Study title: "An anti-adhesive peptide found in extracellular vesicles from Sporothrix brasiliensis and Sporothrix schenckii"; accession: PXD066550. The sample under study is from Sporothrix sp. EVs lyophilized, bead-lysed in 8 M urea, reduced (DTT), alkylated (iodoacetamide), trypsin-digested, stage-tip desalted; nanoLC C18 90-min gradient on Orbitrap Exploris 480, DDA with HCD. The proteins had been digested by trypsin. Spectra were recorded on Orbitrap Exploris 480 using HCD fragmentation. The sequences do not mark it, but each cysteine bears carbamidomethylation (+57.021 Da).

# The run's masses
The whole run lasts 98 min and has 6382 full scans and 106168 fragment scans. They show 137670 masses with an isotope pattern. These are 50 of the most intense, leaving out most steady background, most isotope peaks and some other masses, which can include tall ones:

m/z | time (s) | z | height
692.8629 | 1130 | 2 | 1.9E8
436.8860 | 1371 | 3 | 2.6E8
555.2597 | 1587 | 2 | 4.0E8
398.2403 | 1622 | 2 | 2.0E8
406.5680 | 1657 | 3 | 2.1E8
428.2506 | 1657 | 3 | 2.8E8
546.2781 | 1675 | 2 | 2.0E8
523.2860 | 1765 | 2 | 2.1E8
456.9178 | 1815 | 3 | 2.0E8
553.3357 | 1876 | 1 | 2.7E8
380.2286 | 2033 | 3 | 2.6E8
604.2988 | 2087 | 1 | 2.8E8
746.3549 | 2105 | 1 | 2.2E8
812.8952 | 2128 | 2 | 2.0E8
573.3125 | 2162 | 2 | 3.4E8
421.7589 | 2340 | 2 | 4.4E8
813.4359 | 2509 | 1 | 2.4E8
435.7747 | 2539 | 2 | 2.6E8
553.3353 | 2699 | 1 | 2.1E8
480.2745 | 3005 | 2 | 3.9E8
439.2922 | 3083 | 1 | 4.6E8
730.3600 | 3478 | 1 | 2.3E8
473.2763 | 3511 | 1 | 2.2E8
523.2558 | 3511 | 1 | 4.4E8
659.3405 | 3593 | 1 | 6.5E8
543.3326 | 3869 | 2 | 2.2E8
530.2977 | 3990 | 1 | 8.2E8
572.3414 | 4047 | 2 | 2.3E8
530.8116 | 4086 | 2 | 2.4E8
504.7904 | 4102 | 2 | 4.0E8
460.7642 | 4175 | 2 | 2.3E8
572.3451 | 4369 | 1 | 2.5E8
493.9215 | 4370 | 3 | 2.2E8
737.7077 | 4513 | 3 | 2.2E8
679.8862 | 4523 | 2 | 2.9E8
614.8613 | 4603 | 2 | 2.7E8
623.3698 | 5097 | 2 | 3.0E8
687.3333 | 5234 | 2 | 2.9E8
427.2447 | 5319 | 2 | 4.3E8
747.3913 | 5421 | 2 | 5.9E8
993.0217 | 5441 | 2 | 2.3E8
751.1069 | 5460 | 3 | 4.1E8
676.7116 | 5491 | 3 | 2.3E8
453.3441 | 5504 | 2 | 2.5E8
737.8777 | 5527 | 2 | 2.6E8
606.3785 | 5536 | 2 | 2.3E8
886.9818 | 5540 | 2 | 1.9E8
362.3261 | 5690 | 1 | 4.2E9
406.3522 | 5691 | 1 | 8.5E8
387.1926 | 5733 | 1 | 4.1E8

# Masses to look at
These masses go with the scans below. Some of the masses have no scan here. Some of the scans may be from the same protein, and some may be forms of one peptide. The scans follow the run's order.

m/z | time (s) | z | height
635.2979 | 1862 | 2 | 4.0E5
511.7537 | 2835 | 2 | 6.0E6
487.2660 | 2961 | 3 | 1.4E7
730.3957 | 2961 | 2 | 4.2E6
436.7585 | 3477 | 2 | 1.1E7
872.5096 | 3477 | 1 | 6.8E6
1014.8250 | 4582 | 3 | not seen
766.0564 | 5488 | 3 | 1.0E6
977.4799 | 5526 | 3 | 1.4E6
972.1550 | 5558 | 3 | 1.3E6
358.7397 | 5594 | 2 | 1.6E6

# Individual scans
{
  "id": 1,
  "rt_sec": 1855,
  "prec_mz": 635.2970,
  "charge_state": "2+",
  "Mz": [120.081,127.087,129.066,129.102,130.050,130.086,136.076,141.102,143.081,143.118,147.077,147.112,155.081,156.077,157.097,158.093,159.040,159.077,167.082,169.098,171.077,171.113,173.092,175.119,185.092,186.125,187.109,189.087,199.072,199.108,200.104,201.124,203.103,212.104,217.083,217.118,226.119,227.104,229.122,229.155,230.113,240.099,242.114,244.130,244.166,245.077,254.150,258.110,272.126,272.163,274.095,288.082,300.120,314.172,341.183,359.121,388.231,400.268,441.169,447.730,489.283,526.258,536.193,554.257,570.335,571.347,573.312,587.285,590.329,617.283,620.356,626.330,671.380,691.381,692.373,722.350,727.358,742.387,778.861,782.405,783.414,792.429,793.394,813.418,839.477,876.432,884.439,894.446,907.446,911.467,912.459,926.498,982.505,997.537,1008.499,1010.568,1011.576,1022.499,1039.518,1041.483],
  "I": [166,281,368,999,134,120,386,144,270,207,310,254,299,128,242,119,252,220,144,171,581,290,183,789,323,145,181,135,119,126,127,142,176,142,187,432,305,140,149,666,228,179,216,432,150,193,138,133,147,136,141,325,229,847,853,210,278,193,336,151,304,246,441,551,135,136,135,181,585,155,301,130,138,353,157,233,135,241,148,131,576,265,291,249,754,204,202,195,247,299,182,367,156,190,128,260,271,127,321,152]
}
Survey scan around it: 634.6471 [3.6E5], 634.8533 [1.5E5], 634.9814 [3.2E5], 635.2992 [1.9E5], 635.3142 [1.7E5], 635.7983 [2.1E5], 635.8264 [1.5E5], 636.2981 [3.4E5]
Leading candidate: (+43.01)-DEAQYGYPKR
Estimated confidence: 0.80
Close rivals: other 0.20
From: Cross-pathway control WD-repeat protein cpc2 (cpc2, A0ABP0B721, Sporothrix eucalyptigena), if the peptide is right
Explained peaks:
Imm-Y	136.076
y1-NH3	158.093
b1	159.040
y1	175.119
b2	288.082
b3	359.121
y3	400.268
y7-NH3++	447.730
y5	620.356
y6	783.414
y7-NH3	894.446
y7	911.467
y8	982.505

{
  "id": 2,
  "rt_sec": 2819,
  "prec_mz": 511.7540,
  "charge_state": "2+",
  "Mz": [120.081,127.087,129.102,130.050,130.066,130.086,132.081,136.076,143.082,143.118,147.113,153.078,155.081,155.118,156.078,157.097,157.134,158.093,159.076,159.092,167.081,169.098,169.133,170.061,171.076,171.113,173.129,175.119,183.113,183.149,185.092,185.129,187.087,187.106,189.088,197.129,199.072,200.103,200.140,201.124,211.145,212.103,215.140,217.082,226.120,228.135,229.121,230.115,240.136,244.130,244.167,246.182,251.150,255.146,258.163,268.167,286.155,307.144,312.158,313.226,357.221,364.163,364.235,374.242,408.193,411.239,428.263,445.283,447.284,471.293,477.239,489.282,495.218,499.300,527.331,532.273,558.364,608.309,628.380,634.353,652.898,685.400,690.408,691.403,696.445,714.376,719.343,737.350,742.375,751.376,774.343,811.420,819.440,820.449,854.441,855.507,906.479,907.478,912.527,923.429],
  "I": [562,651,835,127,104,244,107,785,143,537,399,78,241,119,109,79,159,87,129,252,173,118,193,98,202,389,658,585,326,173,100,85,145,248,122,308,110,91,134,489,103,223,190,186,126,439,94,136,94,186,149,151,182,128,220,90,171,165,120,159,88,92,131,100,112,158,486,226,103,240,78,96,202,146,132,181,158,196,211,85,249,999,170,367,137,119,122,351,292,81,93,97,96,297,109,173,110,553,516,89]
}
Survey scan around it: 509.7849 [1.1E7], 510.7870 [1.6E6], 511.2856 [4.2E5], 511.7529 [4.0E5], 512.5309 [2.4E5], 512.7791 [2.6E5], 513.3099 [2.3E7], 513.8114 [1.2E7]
Leading candidate: VWELSTCK
Estimated confidence: 0.90
From: Cross-pathway control WD-repeat protein cpc2 (cpc2, A0ABP0B721, Sporothrix eucalyptigena)
Explained peaks:
y1-H2O	129.102
y1-NH3	130.086
y1	147.113
Imm-W	159.092
a2	258.163
b2	286.155
y2	307.144
y3	408.193
y4	495.218
y5	608.309
y6-H2O	719.343
y6	737.350
y7	923.429

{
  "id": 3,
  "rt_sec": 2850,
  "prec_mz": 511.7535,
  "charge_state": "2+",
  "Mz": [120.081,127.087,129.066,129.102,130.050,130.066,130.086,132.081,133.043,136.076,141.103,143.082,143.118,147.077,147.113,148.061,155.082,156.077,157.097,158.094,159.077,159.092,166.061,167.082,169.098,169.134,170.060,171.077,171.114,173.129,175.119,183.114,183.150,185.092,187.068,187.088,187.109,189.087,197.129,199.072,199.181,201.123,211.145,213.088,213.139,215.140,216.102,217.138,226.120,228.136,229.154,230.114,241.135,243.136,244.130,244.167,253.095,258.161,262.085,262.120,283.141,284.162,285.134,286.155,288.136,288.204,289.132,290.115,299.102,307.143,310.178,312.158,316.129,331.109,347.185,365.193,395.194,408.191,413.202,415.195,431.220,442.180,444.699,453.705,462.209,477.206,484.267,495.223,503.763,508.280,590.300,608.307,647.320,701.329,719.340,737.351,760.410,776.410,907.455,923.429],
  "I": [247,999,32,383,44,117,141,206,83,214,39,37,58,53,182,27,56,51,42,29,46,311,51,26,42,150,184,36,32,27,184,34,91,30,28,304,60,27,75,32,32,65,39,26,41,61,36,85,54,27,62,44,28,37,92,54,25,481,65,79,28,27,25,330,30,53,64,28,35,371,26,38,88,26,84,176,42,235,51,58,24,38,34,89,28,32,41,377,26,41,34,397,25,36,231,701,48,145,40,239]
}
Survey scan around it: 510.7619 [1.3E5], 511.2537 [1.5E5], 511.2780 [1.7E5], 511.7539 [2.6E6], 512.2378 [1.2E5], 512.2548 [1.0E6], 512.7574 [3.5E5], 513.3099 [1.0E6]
The same precursor as scan 2. Recurring here: scan 2's b2, y1, y2, y3, y4, y5, y6 and y7.
Leading candidate: VWELSTCK
Estimated confidence: 0.99
From: Cross-pathway control WD-repeat protein cpc2 (cpc2, A0ABP0B721, Sporothrix eucalyptigena)
Explained peaks:
y1-H2O	129.102
y1-NH3	130.086
Imm-C(cam)	133.043
y1	147.113
Imm-W	159.092
a2	258.161
b2	286.155
y2-H2O	289.132
y2-NH3	290.115
y2	307.143
y3	408.191
b3	415.195
y7-NH3++	453.705
y4	495.223
y5-H2O	590.300
y5	608.307
y6-H2O	719.340
y6	737.351
y7	923.429

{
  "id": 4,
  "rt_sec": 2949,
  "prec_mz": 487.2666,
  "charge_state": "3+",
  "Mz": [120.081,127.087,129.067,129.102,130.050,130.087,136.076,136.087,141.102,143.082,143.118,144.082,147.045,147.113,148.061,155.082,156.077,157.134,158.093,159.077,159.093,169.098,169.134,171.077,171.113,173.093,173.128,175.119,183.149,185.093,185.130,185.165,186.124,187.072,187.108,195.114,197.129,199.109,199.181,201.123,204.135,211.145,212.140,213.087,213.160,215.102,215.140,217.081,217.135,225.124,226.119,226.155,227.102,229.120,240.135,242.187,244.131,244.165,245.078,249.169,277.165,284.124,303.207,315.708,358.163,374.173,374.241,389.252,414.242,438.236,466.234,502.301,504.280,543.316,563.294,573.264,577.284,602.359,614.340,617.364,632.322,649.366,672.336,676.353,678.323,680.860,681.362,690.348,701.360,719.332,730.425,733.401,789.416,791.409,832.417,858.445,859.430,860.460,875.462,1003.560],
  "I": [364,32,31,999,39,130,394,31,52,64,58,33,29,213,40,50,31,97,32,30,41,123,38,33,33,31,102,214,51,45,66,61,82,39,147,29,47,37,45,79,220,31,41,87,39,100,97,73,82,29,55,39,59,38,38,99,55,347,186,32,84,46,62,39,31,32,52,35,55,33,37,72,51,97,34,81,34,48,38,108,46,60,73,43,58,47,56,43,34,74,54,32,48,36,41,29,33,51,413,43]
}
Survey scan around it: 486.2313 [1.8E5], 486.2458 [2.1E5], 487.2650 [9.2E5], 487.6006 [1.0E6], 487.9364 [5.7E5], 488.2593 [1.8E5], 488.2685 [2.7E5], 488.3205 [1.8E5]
Leading candidate: VDELKPEFQAVGK
Estimated confidence: 0.99
From: Cross-pathway control WD-repeat protein cpc2 (cpc2, A0ABP0B721, Sporothrix eucalyptigena)
Explained peaks:
Imm-F	120.081
y1-H2O	129.102
y1-NH3	130.087
y1	147.113
y2-H2O	186.124
a2	187.108
y2	204.135
b2	215.102
y3	303.207
int DEL	358.163
int PEF	374.173
y4	374.241
y8++	438.236
y5	502.301
int PEFQA	573.264
y11-H2O++	614.340
y6	649.366
int PEFQAV	672.336
y12++	680.860
y12++ iso1	681.362
y8-NH3	858.445
y8	875.462
y9	1003.560

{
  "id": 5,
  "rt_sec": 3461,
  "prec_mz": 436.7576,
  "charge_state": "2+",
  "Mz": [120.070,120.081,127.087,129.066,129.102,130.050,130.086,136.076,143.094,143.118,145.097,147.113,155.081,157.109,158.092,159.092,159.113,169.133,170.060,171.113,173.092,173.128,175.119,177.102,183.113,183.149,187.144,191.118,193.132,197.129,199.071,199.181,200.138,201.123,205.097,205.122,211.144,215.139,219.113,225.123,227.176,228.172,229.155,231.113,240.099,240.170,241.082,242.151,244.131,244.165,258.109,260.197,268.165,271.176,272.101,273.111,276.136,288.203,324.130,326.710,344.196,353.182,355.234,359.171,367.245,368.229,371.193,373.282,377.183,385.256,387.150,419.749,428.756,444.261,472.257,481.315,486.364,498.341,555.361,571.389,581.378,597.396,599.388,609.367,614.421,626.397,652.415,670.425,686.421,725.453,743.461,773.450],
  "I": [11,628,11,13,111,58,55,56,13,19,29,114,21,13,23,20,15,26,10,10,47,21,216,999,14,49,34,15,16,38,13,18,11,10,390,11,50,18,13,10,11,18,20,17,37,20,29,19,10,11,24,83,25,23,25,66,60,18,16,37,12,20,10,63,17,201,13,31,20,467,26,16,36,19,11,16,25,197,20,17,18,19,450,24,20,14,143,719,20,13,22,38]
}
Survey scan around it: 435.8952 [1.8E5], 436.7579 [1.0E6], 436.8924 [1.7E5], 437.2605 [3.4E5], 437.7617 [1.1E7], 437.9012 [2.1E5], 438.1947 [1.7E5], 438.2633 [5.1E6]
Leading candidate: (+42.01)-SEQLILK
Estimated confidence: 0.90
From: Cross-pathway control WD-repeat protein cpc2 (cpc2, A0ABP0B721, Sporothrix eucalyptigena)
Explained peaks:
y1-H2O	129.102
b1	130.050
y1-NH3	130.086
y1	147.113
b2-H2O	241.082
y2	260.197
y3	373.282
b3	387.150
y4	486.364
y5-NH3	597.396
y5	614.421
y6-H2O	725.453
y6	743.461

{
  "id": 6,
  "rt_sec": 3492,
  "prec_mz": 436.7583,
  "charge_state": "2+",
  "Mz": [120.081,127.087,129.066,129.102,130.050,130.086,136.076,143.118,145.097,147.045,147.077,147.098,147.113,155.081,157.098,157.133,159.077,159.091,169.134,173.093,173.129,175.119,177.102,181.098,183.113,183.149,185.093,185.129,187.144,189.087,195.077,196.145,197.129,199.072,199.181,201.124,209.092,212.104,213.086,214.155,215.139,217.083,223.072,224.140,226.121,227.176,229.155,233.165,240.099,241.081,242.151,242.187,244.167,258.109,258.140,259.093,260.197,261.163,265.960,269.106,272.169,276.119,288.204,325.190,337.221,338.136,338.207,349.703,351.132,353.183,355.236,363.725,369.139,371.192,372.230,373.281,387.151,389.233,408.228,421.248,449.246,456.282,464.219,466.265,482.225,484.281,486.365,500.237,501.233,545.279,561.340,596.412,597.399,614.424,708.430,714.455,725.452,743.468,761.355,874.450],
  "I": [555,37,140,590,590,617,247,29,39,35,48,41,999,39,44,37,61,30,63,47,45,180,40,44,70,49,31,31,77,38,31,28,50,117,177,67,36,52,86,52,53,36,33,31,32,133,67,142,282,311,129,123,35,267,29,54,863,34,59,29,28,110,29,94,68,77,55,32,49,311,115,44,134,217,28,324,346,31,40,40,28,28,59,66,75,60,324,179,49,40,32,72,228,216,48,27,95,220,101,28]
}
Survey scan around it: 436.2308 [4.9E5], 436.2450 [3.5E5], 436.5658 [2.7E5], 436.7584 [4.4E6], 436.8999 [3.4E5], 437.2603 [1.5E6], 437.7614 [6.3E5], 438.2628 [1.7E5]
The same precursor as scan 5. The peaks in common include scan 5's b1, b3, y1, y2, y3, y4, y5 and y6.
Leading candidate: (+42.01)-SEQLILK
Estimated confidence: 0.99
From: Cross-pathway control WD-repeat protein cpc2 (cpc2, A0ABP0B721, Sporothrix eucalyptigena)
Explained peaks:
y1-H2O	129.102
b1	130.050
y1-NH3	130.086
y1	147.113
int LI-CO	199.181
int QL-CO	214.155
int LI	227.176
int EQ-H2O	240.099
b2-H2O	241.081
int QL	242.151
y2-H2O	242.187
int EQ	258.109
b2	259.093
y2	260.197
int EQL-H2O	353.183
int QLI	355.236
y6-NH3++	363.725
b3-H2O	369.139
int EQL	371.192
y3	373.281
b3	387.151
b4-H2O	482.225
y4	486.365
b4	500.237
y5-NH3	597.399
y5	614.424
y6-H2O	725.452
y6	743.468

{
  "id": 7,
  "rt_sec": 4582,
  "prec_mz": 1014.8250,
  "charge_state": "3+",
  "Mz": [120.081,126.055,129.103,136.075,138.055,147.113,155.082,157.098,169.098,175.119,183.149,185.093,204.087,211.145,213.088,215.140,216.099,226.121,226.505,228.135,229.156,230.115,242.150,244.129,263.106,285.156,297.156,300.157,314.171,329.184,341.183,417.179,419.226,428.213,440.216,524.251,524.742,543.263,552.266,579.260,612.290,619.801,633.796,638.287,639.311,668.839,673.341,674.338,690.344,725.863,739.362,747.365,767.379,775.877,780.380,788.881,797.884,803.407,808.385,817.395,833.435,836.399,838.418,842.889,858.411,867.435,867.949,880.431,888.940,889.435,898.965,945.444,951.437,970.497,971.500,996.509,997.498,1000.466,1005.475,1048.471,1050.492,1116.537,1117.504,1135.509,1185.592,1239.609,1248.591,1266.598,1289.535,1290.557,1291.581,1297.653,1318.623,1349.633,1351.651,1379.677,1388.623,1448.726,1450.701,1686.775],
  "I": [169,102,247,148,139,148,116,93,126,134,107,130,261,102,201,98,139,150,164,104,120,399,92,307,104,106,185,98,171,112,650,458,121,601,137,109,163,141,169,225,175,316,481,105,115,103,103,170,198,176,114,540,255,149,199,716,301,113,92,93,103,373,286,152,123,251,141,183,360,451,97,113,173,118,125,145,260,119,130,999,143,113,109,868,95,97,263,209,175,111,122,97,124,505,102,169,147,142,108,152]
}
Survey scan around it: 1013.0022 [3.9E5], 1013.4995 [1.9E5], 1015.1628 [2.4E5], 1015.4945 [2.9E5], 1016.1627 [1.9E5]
Leading candidate: (+43.01)-LQTDHIGHTGYINTVTISPDGSLCASGGK
Estimated confidence: 0.75
Close rivals: other 0.25
From: Cross-pathway control WD-repeat protein cpc2 (cpc2, A0ABP0B721, Sporothrix eucalyptigena), if the peptide is right
Explained peaks:
a1	129.103
Imm-Y	136.075
y1	147.113
b1	157.098
int SP	185.093
int PD	213.088
int TI	215.140
int NT	216.099
int IN	228.135
int QT	230.115
y3-NH3	244.129
b2	285.156
int INT	329.184
y5	419.226
y11++	524.742
b10-H2O++	543.263
b10++	552.266
y6	579.260
b11++	633.796
b5	638.287
y7-H2O	674.338
b12++	690.344
b13++	747.365
b14-H2O++	788.881
b14++	797.884
b7	808.385
y9	836.399
b15-H2O++	838.418
y18-NH3++	880.431
y18++	888.940
b16-NH3++	889.435
b8	945.444
y10	951.437
y11	1048.471
y12-H2O	1117.504
y12	1135.509
y13	1248.591
b11	1266.598
y14	1349.633
b12	1379.677
y15	1448.726

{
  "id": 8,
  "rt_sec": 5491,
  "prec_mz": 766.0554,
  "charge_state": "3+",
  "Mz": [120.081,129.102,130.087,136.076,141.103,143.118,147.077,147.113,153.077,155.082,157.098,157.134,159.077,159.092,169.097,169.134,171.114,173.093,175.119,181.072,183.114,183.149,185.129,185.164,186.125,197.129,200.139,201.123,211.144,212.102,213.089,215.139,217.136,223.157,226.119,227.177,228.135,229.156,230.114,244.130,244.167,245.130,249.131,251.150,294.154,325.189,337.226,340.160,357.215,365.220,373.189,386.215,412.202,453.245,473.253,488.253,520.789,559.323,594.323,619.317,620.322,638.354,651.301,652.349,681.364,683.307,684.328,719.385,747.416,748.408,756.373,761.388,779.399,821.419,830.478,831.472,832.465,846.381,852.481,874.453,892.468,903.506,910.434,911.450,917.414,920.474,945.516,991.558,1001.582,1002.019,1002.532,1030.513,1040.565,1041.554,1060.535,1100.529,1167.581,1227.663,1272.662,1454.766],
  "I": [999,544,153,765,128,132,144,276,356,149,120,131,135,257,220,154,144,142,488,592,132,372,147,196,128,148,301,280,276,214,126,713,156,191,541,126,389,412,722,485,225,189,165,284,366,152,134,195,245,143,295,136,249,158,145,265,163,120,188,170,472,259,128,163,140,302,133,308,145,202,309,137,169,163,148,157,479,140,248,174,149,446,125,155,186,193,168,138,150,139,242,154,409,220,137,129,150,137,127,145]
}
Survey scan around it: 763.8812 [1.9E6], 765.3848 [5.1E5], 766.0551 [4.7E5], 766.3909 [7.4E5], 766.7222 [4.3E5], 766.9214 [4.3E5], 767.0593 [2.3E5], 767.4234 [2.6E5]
Leading candidate: (+43.01)-HLYSLNAGDEIHALVFSPNR
Estimated confidence: 0.90
From: Cross-pathway control WD-repeat protein cpc2 (cpc2, A0ABP0B721, Sporothrix eucalyptigena)
Explained peaks:
Imm-F	120.081
Imm-Y	136.076
a1	153.077
y1	175.119
b1	181.072
b2	294.154
y3	386.215
y4	473.253
y9++	520.789
y5	620.322
y6	719.385
y7	832.465
y8	903.506
y17-H2O++	911.450
y17++	920.474
y18++	1002.019
y9	1040.565
y13	1454.766

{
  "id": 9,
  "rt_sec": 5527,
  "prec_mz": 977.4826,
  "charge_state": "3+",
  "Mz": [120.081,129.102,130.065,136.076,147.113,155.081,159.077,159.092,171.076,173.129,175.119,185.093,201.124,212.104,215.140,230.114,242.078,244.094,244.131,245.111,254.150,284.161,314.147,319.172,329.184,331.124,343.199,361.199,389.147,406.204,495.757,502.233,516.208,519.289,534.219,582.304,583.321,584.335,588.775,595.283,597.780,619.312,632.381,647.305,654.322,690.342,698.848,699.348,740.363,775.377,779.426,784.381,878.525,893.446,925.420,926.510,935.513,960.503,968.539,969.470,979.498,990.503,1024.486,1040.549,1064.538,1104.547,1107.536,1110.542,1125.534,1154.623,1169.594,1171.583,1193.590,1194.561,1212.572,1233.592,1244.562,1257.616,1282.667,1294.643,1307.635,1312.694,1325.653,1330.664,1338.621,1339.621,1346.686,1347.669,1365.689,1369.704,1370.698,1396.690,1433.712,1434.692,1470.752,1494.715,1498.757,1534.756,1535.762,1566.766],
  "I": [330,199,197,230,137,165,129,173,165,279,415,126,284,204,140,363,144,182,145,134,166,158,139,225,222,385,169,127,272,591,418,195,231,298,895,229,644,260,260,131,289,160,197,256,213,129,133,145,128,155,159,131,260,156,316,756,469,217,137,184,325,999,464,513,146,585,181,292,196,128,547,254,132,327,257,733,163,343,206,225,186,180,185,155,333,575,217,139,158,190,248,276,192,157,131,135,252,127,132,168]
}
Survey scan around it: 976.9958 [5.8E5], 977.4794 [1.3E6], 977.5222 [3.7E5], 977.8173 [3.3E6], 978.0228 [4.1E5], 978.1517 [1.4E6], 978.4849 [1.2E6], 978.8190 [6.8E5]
Leading candidate: GTLEGHSGWVTSLATSIENPNM(+15.99)LLSGSR
Estimated confidence: 0.99
From: Cross-pathway control WD-repeat protein cpc2 (cpc2, A0ABP0B721, Sporothrix eucalyptigena)
Explained peaks:
b2	159.077
Imm-W	159.092
y1	175.119
b3-H2O	254.150
y3	319.172
y4	406.204
y9++	495.757
y5	519.289
b6	595.283
b12-H2O++	597.780
y6	632.381
b13-H2O++	654.322
b14++	698.848
b14++ iso1	699.348
b15-H2O++	740.363
y8	893.446
b9	925.420
y9-CH4SO	926.510
y9	990.503
b10	1024.486
y10-CH4SO	1040.549
y10	1104.547
b11-H2O	1107.536
b11	1125.534
y11-CH4SO	1169.594
b12-H2O	1194.561
b12	1212.572
y11	1233.592
b13-H2O	1307.635
b13	1325.653
y12	1346.686
y13-CH4SO	1369.704
y13-CH4SO iso1	1370.698
b14	1396.690
y13	1433.712
y14-CH4SO	1470.752
y14	1534.756
y14 iso1	1535.762
b16-H2O	1566.766

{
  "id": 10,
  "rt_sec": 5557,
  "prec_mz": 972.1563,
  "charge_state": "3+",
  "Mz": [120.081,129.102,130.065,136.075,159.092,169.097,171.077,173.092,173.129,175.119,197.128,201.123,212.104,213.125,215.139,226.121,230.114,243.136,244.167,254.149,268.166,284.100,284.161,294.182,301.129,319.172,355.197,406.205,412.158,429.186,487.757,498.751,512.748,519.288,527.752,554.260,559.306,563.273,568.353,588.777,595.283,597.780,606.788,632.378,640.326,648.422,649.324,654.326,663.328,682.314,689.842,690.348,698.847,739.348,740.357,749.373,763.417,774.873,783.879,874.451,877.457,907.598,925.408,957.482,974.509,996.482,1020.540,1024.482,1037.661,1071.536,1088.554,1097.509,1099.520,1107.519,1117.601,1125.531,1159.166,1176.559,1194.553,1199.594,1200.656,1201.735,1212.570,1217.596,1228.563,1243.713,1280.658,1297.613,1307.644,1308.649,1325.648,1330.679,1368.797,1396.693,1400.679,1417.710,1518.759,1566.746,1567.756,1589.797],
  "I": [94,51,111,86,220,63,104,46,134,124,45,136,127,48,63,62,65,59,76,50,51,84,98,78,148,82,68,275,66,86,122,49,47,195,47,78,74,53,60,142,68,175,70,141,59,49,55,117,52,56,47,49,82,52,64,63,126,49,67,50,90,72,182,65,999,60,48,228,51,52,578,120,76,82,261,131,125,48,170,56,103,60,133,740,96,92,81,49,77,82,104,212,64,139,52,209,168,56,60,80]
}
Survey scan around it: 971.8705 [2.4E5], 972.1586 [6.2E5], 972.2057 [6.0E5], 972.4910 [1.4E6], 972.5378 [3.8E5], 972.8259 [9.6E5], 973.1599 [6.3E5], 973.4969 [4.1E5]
Compared with scan 9, this peptide measures about 15.98 Da lighter. Recurring here: scan 9's b13, b14, b14++, y1, y3, y4, y5 and y6. Shifted by that mass, divided by the ion's charge: that scan's y8 to 877.457, y9 to 974.509, y9++ to 487.757, y10 to 1088.554, y11 to 1217.596.
Leading candidate: GTLEGHSGWVTSLATSIENPNMLLSGSR
Estimated confidence: 0.99
From: Cross-pathway control WD-repeat protein cpc2 (cpc2, A0ABP0B721, Sporothrix eucalyptigena)
Explained peaks:
Imm-W	159.092
int AT	173.092
int VT-CO	173.129
y1	175.119
int TL-H2O	197.128
int VT	201.123
int NP	212.104
int TL	215.139
int LE	243.136
a3	244.167
b3-H2O	254.149
y3	319.172
y4	406.205
y9++	487.757
b10++	512.748
y5	519.288
b11-H2O++	554.260
b11++	563.273
b6	595.283
b12-H2O++	597.780
b12++	606.788
y6	632.378
b13-H2O++	654.326
b13++	663.328
b7	682.314
b14-H2O++	689.842
b14-H2O++ iso1	690.348
b14++	698.847
b15-H2O++	740.357
b15++	749.373
y7	763.417
b16-H2O++	783.879
y8	877.457
b9	925.408
y9-NH3	957.482
y9	974.509
b10	1024.482
y10-NH3	1071.536
y10	1088.554
b11-H2O	1107.519
b11	1125.531
b12-H2O	1194.553
y11-H2O	1199.594
b12	1212.570
y11	1217.596
b13-H2O	1307.644
b13-H2O iso1	1308.649
b13	1325.648
y12	1330.679
b14	1396.693
y13-NH3	1400.679
y13	1417.710
y14	1518.759
b16-H2O	1566.746
b16-H2O iso1	1567.756
y15	1589.797

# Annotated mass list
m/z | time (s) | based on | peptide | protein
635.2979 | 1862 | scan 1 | (+43.01)-DEAQYGYPKR (uncertain) | cpc2, if the peptide is right
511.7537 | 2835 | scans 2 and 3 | VWELSTCK | cpc2
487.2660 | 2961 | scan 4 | VDELKPEFQAVGK | cpc2
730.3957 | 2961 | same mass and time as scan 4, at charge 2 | VDELKPEFQAVGK | cpc2
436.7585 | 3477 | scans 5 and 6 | (+42.01)-SEQLILK | cpc2
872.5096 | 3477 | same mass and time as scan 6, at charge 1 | (+42.01)-SEQLILK | cpc2
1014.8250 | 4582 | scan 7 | (+43.01)-LQTDHIGHTGYINTVTISPDGSLCASGGK (uncertain) | cpc2, if the peptide is right
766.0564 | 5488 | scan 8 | (+43.01)-HLYSLNAGDEIHALVFSPNR | cpc2
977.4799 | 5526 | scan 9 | GTLEGHSGWVTSLATSIENPNM(+15.99)LLSGSR | cpc2
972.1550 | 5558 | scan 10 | GTLEGHSGWVTSLATSIENPNMLLSGSR | cpc2
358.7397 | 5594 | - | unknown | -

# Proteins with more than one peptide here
- Scans 2, 3, 4, 5, 6, 8, 9 and 10: 5 peptides of Cross-pathway control WD-repeat protein cpc2 (cpc2, A0ABP0B721, Sporothrix eucalyptigena). These scans cover residues 2-36, 176-183, 226-245 and 267-279 of its 316 residues. Scans 1 and 7 may belong here too.